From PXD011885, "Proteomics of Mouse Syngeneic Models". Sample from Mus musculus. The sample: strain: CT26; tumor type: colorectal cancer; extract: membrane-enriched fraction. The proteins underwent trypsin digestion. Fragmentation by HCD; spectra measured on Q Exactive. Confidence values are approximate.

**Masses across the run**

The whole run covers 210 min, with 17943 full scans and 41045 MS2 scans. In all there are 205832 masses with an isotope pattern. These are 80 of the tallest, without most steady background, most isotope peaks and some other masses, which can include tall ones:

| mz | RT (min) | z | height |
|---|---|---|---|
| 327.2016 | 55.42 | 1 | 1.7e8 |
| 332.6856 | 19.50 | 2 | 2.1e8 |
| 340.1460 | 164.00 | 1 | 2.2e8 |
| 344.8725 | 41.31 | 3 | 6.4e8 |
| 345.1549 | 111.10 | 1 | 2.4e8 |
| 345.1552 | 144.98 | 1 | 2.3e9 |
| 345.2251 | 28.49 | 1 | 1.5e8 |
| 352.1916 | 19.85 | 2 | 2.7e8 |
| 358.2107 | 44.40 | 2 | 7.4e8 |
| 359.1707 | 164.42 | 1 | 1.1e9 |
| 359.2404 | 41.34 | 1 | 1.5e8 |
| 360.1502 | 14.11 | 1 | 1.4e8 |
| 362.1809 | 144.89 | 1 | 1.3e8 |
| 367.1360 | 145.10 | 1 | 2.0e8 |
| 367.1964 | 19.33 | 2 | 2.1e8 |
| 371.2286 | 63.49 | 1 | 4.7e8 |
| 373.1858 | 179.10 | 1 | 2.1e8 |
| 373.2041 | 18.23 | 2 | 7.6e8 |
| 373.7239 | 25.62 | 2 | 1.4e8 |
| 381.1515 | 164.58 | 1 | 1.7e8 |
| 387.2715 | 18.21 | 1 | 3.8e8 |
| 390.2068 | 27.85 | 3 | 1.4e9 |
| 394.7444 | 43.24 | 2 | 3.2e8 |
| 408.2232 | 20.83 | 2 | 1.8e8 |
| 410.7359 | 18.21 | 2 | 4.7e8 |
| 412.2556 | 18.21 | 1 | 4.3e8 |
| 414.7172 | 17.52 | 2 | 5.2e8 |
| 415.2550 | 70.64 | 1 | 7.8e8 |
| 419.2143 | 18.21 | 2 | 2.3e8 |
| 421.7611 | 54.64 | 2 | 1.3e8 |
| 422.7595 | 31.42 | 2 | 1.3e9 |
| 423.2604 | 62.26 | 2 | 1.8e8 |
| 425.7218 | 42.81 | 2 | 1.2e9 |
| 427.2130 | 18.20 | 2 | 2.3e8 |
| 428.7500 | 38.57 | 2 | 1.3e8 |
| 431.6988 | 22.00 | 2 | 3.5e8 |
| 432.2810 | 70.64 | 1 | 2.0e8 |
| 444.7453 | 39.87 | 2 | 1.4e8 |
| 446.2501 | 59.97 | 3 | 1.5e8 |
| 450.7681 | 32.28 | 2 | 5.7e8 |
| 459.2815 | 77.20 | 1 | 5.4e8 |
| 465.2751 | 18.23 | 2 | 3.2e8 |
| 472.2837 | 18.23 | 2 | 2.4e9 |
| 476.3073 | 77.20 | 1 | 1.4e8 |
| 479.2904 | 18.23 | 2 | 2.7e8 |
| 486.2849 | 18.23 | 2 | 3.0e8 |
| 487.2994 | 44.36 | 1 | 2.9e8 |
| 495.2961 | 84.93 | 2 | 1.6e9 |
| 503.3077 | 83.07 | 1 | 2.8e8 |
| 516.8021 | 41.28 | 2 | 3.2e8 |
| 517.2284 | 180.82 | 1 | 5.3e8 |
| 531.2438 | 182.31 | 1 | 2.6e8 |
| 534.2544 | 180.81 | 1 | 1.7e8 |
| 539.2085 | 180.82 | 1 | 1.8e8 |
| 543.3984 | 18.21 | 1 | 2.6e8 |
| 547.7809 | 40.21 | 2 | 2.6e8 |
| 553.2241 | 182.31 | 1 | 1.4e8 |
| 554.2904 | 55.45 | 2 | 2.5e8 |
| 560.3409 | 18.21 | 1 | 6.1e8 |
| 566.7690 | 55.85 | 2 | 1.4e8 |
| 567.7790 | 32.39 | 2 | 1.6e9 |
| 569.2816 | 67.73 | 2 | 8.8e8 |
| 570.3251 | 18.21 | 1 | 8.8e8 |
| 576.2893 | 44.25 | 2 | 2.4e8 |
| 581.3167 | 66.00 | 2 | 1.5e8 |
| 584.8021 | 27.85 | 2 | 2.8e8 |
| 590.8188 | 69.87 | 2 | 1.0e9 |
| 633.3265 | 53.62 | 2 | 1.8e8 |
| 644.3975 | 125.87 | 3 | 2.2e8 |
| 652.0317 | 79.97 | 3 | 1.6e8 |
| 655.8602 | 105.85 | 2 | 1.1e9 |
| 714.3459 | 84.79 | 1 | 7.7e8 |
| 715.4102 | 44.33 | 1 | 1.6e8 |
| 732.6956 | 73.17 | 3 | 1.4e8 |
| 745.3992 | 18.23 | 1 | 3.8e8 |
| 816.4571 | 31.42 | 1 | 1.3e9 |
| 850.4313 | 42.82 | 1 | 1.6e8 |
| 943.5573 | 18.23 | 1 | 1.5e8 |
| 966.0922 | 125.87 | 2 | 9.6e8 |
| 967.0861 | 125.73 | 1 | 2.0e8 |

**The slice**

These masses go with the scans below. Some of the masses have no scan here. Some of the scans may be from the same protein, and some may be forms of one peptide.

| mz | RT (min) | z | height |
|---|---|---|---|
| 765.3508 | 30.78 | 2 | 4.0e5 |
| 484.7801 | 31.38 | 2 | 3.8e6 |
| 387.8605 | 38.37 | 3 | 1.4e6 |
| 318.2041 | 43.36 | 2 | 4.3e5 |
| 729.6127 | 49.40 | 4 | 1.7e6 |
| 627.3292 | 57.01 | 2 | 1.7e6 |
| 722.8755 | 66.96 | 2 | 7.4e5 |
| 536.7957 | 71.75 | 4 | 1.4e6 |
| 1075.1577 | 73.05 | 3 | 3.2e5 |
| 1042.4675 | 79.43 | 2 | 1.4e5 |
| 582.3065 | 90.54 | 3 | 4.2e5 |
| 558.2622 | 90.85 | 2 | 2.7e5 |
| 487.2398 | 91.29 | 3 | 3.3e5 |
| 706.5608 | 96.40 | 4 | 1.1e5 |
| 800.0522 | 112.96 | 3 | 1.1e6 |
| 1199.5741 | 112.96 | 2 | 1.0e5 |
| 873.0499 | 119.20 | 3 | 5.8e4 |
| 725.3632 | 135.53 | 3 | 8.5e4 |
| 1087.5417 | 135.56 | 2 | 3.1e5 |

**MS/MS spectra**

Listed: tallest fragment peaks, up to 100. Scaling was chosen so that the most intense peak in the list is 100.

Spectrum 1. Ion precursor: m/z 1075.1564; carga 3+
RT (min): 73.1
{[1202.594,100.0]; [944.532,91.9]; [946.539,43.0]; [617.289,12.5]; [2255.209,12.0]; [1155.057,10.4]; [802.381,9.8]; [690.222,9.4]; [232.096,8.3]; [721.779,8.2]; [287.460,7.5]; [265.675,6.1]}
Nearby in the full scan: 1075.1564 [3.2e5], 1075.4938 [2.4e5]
Proposed peptides:
1. C[Carbamidomethyl]EAEEAEPPAATQPQTSETQISHLPESER isolated at M+1 (low)
Peak identities: 617.289 (y5) | 1202.594 (y22 2+)

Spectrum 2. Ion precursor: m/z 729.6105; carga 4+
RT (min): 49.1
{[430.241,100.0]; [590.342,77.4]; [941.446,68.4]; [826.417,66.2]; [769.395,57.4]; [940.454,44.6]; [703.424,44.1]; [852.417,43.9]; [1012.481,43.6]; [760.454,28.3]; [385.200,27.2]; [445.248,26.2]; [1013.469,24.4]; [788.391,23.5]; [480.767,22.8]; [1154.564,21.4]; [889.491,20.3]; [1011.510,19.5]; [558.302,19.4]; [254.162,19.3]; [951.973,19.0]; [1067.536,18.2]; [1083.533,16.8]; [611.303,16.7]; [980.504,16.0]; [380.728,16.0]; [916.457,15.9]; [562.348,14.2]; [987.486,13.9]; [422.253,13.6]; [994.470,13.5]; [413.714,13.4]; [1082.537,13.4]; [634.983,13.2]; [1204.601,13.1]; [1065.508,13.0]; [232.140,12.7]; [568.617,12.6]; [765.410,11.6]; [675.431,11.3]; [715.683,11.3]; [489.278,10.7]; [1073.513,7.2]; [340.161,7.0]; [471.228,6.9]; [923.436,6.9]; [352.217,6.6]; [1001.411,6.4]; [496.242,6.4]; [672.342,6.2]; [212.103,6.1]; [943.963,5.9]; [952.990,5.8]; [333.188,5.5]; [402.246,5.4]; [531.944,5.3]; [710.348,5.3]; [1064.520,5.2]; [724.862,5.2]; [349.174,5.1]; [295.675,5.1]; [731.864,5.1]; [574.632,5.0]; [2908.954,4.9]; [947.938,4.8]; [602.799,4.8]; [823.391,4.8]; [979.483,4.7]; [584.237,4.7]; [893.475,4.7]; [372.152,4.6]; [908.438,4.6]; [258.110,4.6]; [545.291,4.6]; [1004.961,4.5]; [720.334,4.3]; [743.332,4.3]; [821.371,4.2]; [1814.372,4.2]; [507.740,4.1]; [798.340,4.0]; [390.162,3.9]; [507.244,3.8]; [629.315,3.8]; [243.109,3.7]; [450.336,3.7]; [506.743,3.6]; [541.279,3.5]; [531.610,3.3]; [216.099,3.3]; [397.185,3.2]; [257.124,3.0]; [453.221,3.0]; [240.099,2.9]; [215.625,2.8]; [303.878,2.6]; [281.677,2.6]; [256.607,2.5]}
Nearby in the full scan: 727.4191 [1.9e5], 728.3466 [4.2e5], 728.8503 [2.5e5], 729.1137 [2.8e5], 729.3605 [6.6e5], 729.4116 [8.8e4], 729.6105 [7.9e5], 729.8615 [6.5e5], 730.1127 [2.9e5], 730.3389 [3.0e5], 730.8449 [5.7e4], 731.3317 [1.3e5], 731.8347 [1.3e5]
Proposed peptides: no confident match

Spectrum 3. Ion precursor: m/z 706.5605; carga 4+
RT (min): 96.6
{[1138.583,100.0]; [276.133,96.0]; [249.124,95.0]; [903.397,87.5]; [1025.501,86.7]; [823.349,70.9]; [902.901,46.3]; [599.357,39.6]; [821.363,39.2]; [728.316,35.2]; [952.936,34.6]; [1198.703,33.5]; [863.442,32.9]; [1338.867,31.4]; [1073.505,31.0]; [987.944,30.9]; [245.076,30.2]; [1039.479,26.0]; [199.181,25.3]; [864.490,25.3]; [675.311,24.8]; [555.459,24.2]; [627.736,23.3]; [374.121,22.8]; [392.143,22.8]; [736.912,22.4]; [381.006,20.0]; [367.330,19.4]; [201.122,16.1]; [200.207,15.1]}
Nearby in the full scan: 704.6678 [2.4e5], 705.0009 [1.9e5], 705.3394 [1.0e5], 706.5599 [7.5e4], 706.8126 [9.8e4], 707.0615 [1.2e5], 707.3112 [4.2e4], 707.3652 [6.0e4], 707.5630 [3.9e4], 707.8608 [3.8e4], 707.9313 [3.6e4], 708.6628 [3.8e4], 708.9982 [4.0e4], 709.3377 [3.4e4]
Proposed peptides:
1. FEDEEAQAVYWHSSAHIMGEAMER (high)
Peak identities: 249.124 (a2) | 392.143 (b3) | 728.316 (y13 2+) | 821.363 (y14 2+) | 823.349 (y7) | 902.901 (y15 2+) | 903.397 (y15 2+ isotope) | 987.944 (y17 2+) | 1073.505 (y9)

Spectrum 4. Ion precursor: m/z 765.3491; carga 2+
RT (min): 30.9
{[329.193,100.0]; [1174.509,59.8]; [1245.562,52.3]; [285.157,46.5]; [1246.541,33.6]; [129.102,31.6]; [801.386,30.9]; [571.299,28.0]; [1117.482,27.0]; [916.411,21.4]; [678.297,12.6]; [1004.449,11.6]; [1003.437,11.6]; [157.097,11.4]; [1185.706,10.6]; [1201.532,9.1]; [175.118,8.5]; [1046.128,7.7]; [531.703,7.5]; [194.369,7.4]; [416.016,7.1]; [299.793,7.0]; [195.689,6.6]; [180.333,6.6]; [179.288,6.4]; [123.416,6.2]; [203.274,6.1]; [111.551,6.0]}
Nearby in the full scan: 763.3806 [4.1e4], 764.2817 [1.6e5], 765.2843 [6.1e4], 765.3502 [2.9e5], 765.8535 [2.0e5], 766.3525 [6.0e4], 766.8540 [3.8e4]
Proposed peptides:
1. GVQAGNSDTEGGQPGR (very high)
Peak identities: 129.102 (a2) | 157.097 (b2) | 175.118 (y1) | 285.157 (b3) | 329.193 (y3) | 571.299 (y6) | 678.297 (y14-H2O 2+) | 801.386 (y8) | 916.411 (y9) | 1003.437 (y10) | 1004.449 (y10 isotope) | 1117.482 (y11) | 1174.509 (y12) | 1201.532 (b13) | 1245.562 (y13)

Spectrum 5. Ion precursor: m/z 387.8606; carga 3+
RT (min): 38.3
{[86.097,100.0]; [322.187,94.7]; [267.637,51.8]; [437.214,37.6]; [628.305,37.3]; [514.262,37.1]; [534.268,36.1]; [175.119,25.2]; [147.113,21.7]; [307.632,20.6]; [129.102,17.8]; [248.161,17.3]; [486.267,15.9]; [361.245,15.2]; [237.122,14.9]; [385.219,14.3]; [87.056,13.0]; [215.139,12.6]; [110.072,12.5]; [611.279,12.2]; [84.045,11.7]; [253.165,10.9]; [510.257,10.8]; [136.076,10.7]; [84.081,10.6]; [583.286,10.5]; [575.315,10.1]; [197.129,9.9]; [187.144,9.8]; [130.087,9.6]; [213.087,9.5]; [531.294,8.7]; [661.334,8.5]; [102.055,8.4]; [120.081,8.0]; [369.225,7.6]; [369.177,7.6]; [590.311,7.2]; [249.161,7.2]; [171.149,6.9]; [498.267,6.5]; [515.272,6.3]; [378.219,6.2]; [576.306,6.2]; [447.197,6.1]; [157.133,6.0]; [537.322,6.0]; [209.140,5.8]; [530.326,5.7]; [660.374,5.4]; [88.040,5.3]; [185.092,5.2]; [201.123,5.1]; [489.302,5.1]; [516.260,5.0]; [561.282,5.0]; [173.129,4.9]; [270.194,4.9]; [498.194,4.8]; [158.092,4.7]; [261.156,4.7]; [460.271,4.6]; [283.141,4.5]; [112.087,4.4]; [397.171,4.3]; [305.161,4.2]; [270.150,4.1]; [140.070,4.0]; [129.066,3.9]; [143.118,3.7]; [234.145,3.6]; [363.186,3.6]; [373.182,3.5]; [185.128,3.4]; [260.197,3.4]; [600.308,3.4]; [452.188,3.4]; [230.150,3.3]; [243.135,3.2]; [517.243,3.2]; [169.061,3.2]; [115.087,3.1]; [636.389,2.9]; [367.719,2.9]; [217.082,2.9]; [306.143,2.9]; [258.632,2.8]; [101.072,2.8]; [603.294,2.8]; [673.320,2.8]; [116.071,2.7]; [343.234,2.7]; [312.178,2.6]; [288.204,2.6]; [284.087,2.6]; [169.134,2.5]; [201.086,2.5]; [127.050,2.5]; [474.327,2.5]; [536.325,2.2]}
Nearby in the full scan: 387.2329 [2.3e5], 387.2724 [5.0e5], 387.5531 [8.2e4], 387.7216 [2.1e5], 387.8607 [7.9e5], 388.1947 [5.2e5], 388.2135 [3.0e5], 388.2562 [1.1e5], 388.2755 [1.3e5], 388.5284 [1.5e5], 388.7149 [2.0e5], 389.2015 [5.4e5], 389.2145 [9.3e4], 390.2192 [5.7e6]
Proposed peptides:
1. LRDENPDFR (very high)
Peak identities: 84.045 (Imm-E-H2O) | 86.097 (Imm-L/I) | 87.056 (Imm-N) | 88.040 (Imm-D) | 102.055 (Imm-E) | 112.087 (Imm-R-NH3) | 120.081 (Imm-F) | 158.092 (y1-NH3) | 175.119 (y1) | 185.092 (int PD-CO) | 213.087 (int PD) | 253.165 (b2-NH3) | 258.632 (y4-H2O 2+) | 267.637 (y4 2+) | 270.194 (b2) | 305.161 (y2-NH3) | 306.143 (b5-NH3 2+) | 322.187 (y2) | 363.186 (b6 2+) | 385.219 (b3) | 437.214 (y3) | 486.267 (a4) | 514.262 (b4) | 516.260 (y4-H2O) | 517.243 (y4-NH3) | 534.268 (y4) | 600.308 (a5) | 611.279 (b5-NH3) | 628.305 (b5)

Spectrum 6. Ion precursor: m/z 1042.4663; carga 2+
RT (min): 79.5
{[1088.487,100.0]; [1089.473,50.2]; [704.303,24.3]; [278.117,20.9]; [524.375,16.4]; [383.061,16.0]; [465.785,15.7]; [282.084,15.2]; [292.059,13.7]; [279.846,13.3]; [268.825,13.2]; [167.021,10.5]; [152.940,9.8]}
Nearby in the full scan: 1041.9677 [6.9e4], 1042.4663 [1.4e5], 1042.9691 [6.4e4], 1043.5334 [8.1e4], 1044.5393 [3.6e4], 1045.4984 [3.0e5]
Proposed peptides:
1. FTYQNAAAQPETGPGGSQC[Carbamidomethyl]V isolated at M+1 (low)
Peak identities: 278.117 (y2) | 704.303 (y7) | 1088.487 (y11)

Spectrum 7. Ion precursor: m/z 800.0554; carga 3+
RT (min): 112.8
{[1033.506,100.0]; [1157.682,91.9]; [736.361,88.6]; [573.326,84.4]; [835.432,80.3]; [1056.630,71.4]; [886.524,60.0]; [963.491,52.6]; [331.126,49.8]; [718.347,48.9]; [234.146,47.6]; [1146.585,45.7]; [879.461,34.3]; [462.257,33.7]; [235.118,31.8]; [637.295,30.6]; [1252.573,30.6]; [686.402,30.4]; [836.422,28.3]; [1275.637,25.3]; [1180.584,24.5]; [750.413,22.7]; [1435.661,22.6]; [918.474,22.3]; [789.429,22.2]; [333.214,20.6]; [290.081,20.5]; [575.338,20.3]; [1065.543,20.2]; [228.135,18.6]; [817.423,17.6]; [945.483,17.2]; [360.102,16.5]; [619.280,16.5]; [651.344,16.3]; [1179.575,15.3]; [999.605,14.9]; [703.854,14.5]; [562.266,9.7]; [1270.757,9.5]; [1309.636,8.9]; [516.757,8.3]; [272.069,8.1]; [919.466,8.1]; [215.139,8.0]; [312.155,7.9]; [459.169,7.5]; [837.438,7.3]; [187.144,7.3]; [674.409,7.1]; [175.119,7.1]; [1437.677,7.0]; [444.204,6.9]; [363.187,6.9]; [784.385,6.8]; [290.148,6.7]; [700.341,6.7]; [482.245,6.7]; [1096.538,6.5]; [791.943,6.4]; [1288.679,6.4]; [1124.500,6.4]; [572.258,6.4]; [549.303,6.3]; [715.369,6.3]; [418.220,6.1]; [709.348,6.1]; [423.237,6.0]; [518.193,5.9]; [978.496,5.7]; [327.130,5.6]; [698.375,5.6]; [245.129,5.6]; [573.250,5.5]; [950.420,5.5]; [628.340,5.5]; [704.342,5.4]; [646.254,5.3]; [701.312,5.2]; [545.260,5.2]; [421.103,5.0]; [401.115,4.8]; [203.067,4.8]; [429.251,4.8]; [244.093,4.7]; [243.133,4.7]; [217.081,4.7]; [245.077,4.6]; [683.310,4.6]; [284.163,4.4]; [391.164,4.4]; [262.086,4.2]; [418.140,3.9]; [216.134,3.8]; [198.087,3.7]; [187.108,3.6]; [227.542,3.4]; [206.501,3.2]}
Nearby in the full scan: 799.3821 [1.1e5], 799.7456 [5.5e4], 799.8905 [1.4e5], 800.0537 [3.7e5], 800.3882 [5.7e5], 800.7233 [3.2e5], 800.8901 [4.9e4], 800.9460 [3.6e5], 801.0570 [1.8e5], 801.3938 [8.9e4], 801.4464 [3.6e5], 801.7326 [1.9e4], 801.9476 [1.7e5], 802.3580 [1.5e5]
Proposed peptides:
1. HPSVESVVQC[Carbamidomethyl]EIDEDVIEVSK (very high)
Peak identities: 187.108 (int SV) | 215.139 (int EI-CO) | 216.134 (y2-H2O) | 217.081 (int ES) | 228.135 (int VQ) | 234.146 (y2) | 235.118 (b2) | 243.133 (int EI) | 245.077 (int DE) | 262.086 (int C[Carbamidomethyl]E-CO) | 272.069 (int C[Carbamidomethyl]E-H2O) | 284.163 (int PSV) | 290.081 (int C[Carbamidomethyl]E) | 333.214 (y3) | 360.102 (int DED) | 418.140 (int QC[Carbamidomethyl]E) | 418.220 (b8 2+) | 459.169 (int DEDV) | 462.257 (y4) | 482.245 (b9 2+) | 518.193 (int C[Carbamidomethyl]EID) | 562.266 (b10 2+) | 575.338 (y5) | 619.280 (b6-H2O) | 637.295 (b6) | 674.409 (y6) | 718.347 (y12 2+) | 736.361 (b7) | 789.429 (y7) | 817.423 (b8-H2O) | 835.432 (b8) | 918.474 (y8) | 945.483 (b9-H2O) | 963.491 (b9) | 1033.506 (y9) | 1146.585 (y10) | 1252.573 (b11) | 1275.637 (y11) | 1435.661 (y12)
Probable co-eluting peptide: SDQLTGLSLLPLSEK, 2+, precursor 800.95. Ions: 203.067 (b2) | 331.126 (b3) | 363.187 (y3) | 545.260 (b5) | 573.326 (y5) | 886.524 (y8) | 999.605 (y9) | 1056.630 (y10) | 1157.682 (y11) | 1270.757 (y12)

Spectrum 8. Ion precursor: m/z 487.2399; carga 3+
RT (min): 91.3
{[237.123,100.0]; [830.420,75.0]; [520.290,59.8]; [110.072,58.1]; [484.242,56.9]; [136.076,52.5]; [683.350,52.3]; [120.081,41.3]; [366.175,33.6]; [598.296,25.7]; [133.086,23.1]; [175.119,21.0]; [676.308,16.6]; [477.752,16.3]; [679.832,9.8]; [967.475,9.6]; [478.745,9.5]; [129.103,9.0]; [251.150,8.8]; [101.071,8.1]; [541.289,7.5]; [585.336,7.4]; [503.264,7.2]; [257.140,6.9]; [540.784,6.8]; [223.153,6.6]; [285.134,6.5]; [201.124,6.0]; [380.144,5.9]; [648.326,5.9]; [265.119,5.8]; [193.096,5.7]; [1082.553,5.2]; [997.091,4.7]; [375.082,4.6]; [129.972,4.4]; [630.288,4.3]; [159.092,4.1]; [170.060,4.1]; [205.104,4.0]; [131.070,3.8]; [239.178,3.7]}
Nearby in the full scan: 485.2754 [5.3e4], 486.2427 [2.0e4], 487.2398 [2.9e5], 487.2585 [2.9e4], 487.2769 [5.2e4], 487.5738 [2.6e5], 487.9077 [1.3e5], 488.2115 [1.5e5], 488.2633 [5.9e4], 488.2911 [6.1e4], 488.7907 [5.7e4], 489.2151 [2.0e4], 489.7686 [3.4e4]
Proposed peptides:
1. TYDIHFYPTFR (very high)
Peak identities: 110.072 (Imm-H) | 120.081 (Imm-F) | 136.076 (Imm-Y) | 175.119 (y1) | 223.153 (int IH-CO) | 237.123 (a2) | 251.150 (int IH) | 257.140 (int HF-CO) | 265.119 (b2) | 285.134 (int HF) | 366.175 (int DIH) | 380.144 (b3) | 484.242 (y7 2+) | 503.264 (y4-NH3) | 520.290 (y4) | 540.784 (y8 2+) | 541.289 (y8 2+ isotope) | 598.296 (y9 2+) | 630.288 (b5) | 679.832 (y10 2+) | 683.350 (y5) | 830.420 (y6) | 967.475 (y7)

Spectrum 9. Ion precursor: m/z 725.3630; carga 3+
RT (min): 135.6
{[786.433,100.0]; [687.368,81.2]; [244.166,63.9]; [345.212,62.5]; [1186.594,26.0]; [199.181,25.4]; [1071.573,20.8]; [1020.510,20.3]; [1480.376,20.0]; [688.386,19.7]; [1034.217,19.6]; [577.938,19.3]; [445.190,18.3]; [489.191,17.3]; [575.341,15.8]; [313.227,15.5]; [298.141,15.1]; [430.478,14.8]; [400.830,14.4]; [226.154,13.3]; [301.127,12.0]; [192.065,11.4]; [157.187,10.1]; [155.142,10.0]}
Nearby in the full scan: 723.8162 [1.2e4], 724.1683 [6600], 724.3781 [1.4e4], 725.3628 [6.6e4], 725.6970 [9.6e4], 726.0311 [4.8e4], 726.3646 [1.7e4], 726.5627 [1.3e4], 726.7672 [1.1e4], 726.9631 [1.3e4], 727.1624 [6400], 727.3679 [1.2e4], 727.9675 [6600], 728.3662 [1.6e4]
Proposed peptides:
1. LIDSLEWMDDGLVNDITPK (high)
Peak identities: 199.181 (a2) | 226.154 (y2-H2O) | 244.166 (y2) | 345.212 (y3) | 445.190 (int DSLE) | 687.368 (y6) | 786.433 (y7) | 1071.573 (y10) | 1186.594 (y11)

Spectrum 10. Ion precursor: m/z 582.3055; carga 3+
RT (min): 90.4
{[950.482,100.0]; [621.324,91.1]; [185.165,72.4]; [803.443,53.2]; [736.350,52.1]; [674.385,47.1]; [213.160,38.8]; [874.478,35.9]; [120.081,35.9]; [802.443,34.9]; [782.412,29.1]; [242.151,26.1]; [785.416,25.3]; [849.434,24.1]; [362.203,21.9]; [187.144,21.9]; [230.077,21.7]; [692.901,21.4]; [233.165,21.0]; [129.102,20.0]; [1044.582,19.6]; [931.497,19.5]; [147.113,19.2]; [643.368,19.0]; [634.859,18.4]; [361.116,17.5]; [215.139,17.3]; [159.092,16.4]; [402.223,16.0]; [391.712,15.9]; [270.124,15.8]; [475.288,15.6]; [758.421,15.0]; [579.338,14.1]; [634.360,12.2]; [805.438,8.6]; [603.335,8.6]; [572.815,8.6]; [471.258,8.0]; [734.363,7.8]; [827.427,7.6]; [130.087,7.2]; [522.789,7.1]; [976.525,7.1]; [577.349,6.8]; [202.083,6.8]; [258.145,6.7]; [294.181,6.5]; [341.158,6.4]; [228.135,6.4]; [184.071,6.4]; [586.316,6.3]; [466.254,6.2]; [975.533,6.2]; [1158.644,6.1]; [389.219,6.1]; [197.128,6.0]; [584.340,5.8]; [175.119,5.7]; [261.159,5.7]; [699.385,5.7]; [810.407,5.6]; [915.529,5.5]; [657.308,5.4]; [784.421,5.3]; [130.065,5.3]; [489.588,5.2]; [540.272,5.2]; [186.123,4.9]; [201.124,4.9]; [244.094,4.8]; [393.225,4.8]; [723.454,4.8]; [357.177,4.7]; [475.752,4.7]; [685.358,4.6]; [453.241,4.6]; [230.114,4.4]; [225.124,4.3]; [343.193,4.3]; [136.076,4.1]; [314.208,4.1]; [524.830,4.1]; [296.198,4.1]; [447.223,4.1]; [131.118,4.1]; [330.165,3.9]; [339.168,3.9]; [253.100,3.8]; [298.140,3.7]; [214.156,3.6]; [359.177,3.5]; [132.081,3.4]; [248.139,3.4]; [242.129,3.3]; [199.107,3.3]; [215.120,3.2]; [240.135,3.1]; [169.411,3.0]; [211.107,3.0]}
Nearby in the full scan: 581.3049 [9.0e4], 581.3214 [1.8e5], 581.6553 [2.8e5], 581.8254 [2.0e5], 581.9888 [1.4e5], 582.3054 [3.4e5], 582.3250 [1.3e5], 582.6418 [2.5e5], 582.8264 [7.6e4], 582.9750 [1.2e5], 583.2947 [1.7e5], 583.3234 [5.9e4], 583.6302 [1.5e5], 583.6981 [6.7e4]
Proposed peptides:
1. NDMVQLLGPRPFTEK (very high)
Peak identities: 120.081 (Imm-F) | 129.102 (y1-H2O) | 130.087 (y1-NH3) | 147.113 (y1) | 202.083 (a2) | 230.077 (b2) | 258.145 (y2-H2O) | 359.177 (int MVQ) | 361.116 (b3) | 389.219 (y6 2+) | 466.254 (y8 2+) | 579.338 (y10 2+) | 621.324 (y5) | 634.360 (y11-H2O 2+) | 634.859 (y11-NH3 2+) | 643.368 (y11 2+) | 692.901 (y12 2+) | 758.421 (y13 2+) | 874.478 (y7) | 931.497 (y8) | 950.482 (b9-H2O) | 1044.582 (y9)

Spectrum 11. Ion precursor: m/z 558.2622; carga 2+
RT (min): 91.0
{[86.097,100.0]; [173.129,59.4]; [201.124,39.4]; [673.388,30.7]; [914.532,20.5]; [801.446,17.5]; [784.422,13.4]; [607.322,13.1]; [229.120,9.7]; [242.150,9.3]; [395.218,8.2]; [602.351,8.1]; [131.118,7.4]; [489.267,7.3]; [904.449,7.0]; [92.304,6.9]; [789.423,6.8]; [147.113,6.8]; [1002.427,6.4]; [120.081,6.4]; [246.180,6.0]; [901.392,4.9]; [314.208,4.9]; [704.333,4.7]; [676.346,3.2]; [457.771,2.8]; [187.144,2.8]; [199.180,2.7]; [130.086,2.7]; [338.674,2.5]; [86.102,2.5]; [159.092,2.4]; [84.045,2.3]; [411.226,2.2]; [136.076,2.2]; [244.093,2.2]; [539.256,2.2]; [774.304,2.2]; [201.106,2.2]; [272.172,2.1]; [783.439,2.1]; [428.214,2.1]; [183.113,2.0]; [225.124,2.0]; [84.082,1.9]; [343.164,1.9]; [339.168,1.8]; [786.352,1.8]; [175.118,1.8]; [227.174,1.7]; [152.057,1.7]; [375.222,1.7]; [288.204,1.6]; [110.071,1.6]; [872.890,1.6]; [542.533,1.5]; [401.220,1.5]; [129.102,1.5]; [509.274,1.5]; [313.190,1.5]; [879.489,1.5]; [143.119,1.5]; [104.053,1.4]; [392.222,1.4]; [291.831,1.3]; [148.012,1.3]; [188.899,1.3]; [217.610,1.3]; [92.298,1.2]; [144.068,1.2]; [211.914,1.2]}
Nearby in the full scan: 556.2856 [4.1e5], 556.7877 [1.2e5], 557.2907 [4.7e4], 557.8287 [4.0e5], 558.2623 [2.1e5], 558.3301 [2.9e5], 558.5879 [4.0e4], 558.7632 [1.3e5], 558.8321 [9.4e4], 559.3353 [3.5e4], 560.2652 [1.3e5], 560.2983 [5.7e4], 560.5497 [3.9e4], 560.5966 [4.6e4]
Proposed peptides:
1. LSPC[Carbamidomethyl]QEEPR (moderate)
2. IQGDDWEPR (very low)
Peak identities for the first candidate: 84.045 (Imm-E-H2O) | 86.097 (Imm-L/I) | 173.129 (a2) | 175.118 (y1) | 183.113 (b2-H2O) | 201.124 (b2) | 272.172 (y2) | 401.220 (y3) | 1002.427 (y8)

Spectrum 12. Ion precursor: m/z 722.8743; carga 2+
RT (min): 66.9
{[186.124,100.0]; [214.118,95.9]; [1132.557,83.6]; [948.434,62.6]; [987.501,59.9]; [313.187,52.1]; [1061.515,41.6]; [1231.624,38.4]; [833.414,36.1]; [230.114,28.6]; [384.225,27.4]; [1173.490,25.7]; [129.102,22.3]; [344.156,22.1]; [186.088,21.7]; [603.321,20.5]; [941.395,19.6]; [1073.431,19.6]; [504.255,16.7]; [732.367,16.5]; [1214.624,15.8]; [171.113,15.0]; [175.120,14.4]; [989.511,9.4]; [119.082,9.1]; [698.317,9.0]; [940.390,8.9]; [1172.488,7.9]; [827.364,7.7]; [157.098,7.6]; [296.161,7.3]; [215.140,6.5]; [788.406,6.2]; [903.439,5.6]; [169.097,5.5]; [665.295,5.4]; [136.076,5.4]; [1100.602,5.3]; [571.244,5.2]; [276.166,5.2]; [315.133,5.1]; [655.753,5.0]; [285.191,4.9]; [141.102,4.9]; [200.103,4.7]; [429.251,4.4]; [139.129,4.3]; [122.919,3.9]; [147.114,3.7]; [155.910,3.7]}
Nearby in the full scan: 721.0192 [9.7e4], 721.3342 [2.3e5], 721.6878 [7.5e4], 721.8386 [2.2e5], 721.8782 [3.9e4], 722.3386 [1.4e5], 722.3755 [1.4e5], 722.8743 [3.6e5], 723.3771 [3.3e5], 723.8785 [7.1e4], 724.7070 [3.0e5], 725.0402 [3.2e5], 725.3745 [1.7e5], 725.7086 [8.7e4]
Proposed peptides:
1. NVVALDTEVTNNR (very high)
Peak identities: 171.113 (int VA) | 175.120 (y1) | 186.124 (a2) | 214.118 (b2) | 285.191 (a3) | 296.161 (b3-NH3) | 313.187 (b3) | 384.225 (b4) | 504.255 (y4) | 603.321 (y5) | 732.367 (y6) | 833.414 (y7) | 948.434 (y8) | 1061.515 (y9) | 1132.557 (y10) | 1214.624 (y11-NH3) | 1231.624 (y11)

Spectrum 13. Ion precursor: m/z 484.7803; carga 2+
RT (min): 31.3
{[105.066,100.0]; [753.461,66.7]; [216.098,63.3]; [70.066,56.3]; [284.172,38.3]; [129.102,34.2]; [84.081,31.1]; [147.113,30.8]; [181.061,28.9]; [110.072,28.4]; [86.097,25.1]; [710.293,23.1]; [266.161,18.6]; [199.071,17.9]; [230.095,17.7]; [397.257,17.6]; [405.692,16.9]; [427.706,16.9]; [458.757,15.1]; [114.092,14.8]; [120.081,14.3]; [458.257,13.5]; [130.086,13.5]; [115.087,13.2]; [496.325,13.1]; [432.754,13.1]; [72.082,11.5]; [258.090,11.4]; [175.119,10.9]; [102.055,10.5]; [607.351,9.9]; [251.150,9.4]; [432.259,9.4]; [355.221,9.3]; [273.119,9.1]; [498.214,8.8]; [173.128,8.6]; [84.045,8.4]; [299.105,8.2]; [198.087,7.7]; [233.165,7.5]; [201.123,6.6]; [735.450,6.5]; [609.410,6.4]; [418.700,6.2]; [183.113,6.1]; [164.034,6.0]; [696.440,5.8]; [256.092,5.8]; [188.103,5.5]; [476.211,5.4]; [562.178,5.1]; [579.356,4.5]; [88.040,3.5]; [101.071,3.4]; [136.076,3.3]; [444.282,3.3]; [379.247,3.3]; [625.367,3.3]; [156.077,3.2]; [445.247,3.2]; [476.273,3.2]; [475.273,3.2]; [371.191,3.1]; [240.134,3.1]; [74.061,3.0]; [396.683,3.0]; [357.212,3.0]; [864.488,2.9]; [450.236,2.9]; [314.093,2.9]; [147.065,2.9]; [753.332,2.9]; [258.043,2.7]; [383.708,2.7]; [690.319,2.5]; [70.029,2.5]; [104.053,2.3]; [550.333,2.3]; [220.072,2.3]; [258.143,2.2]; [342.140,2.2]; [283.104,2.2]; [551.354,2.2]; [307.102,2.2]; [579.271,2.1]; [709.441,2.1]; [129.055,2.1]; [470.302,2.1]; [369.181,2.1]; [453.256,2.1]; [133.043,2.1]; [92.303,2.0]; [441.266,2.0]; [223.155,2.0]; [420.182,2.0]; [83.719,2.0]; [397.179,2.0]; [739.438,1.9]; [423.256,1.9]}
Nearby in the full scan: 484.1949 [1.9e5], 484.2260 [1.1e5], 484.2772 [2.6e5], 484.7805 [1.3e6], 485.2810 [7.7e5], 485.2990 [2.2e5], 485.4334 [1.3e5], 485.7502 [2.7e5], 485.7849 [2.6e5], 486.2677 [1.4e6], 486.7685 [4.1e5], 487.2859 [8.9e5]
Proposed peptides:
1. SQGSLVLHK (very high)
Peak identities: 72.082 (Imm-V) | 84.045 (Imm-Q-NH3) | 84.081 (Imm-K-NH3) | 86.097 (Imm-L/I) | 101.071 (Imm-Q) | 110.072 (Imm-H) | 129.102 (y1-H2O) | 130.086 (y1-NH3) | 147.113 (y1) | 188.103 (a2) | 198.087 (b2-H2O) | 199.071 (b2-NH3) | 216.098 (b2) | 240.134 (int GSL-H2O) | 256.092 (b3-NH3) | 258.143 (int GSL) | 266.161 (y2-H2O) | 273.119 (b3) | 284.172 (y2) | 342.140 (b4-H2O) | 357.212 (int GSLV) | 379.247 (y3-H2O) | 397.257 (y3) | 432.259 (y8-H2O 2+) | 432.754 (y8-NH3 2+) | 441.266 (y8 2+) | 496.325 (y4) | 609.410 (y5) | 696.440 (y6) | 735.450 (y7-H2O) | 753.461 (y7) | 864.488 (y8-NH3)

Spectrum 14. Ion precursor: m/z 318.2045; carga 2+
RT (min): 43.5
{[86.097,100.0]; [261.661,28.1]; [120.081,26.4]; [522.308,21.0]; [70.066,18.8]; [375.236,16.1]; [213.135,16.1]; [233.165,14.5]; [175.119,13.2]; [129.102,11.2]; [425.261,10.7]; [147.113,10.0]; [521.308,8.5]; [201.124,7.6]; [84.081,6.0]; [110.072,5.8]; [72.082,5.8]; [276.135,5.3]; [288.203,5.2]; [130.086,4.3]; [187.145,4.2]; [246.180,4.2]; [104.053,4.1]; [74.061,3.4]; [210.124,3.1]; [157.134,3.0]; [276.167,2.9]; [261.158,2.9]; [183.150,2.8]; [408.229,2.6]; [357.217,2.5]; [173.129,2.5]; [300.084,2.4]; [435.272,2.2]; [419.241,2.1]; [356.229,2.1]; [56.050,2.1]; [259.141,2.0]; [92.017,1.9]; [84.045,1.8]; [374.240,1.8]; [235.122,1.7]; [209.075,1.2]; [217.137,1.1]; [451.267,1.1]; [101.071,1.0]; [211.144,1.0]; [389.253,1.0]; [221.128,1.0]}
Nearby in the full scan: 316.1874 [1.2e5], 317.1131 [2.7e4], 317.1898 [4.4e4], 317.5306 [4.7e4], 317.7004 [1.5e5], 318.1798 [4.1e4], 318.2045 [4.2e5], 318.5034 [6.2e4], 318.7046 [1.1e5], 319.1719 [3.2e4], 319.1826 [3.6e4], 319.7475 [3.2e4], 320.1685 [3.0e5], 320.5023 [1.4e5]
Proposed peptides: unidentified

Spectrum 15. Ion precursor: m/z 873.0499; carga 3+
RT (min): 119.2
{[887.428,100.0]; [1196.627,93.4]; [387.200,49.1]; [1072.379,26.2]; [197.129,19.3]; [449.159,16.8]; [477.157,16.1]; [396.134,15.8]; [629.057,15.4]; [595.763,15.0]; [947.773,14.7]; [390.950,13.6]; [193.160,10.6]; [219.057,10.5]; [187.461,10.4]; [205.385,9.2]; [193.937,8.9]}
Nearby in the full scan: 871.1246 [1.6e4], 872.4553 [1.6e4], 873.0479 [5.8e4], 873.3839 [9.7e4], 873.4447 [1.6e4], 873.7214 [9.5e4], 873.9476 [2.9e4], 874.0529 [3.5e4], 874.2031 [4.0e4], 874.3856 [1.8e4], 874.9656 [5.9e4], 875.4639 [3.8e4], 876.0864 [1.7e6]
Proposed peptides:
1. C[Carbamidomethyl]C[Carbamidomethyl]GVTDYTDWYPVLGENTVPDR (low)
Peak identities: 197.129 (int PV) | 387.200 (y3) | 477.157 (b4) | 887.428 (y8) | 1072.379 (b9) | 1196.627 (y11)

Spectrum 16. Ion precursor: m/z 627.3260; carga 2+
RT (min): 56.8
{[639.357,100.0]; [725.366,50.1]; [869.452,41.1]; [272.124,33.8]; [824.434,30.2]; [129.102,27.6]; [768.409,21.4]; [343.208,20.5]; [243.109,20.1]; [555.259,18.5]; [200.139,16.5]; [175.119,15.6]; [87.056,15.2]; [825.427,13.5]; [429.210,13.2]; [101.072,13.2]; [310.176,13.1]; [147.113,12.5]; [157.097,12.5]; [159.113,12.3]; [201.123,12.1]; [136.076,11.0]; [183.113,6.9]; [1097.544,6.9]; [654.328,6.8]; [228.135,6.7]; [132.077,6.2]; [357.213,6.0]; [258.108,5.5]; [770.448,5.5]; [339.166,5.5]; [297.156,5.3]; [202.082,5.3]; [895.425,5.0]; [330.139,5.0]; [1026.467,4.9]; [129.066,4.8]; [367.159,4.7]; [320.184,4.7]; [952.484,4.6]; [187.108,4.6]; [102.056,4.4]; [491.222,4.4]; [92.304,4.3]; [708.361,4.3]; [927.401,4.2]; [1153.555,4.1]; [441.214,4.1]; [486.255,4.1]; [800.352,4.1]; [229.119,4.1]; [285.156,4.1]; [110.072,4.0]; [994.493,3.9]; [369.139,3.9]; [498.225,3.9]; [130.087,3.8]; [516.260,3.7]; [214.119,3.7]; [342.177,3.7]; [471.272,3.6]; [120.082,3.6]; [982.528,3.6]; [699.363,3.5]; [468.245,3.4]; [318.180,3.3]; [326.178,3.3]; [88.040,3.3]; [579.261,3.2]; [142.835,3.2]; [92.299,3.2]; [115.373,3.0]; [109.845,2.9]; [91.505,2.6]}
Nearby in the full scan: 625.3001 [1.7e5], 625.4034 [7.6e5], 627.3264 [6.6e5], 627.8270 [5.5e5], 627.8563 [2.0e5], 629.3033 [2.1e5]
Proposed peptides:
1. GVDLTEPAQPAR (high)
Peak identities: 88.040 (Imm-D) | 101.072 (Imm-Q) | 102.056 (Imm-E) | 129.102 (a2) | 157.097 (b2) | 175.119 (y1) | 201.123 (int DL-CO) | 229.119 (int DL) | 272.124 (b3) | 297.156 (int PAQ) | 320.184 (y6 2+) | 326.178 (y3-NH3) | 343.208 (y3) | 468.245 (b5-H2O) | 471.272 (y4) | 486.255 (b5) | 639.357 (y6) | 768.409 (y7) | 869.452 (y8) | 982.528 (y9) | 1097.544 (y10)

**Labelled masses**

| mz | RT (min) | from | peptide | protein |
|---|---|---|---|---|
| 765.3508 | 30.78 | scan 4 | GVQAGNSDTEGGQPGR | Acin1 |
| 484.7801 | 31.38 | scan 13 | SQGSLVLHK | Ralb |
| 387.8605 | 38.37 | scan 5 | LRDENPDFR | Far1 |
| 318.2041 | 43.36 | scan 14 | unassigned | - |
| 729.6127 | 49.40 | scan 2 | unassigned | - |
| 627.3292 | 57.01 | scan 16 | GVDLTEPAQPAR | Rab5a |
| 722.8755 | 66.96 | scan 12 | NVVALDTEVTNNR | Ldlr |
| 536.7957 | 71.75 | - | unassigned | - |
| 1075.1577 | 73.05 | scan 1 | C[Carbamidomethyl]EAEEAEPPAATQPQTSETQISHLPESER isolated at M+1 (uncertain) | a variant or close relative of Acin1, if the peptide is right |
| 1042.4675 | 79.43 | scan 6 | FTYQNAAAQPETGPGGSQC[Carbamidomethyl]V isolated at M+1 (uncertain) | Tnfrsf10b, if the peptide is right |
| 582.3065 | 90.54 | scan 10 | NDMVQLLGPRPFTEK | Afg3l2 |
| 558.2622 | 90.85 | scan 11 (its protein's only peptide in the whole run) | LSPC[Carbamidomethyl]QEEPR (uncertain) | Frmpd1, if the peptide is right (rests on one peptide) |
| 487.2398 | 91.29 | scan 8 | TYDIHFYPTFR | Qsox2 |
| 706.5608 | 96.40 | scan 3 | FEDEEAQAVYWHSSAHIMGEAMER | Tars1 |
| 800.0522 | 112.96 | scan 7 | HPSVESVVQC[Carbamidomethyl]EIDEDVIEVSK | Srm |
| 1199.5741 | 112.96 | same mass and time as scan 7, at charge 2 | HPSVESVVQC[Carbamidomethyl]EIDEDVIEVSK | Srm |
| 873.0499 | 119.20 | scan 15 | C[Carbamidomethyl]C[Carbamidomethyl]GVTDYTDWYPVLGENTVPDR (uncertain) | Tspan9, if the peptide is right |
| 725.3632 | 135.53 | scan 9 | LIDSLEWMDDGLVNDITPK | Far1 |
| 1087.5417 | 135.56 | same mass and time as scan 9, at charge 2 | LIDSLEWMDDGLVNDITPK | Far1 |

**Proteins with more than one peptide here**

- Scans 5 and 9: 2 peptides of Fatty acyl-CoA reductase 1 (Far1, Q922J9). These scans cover residues 68-76 and 177-195 of its 515 residues.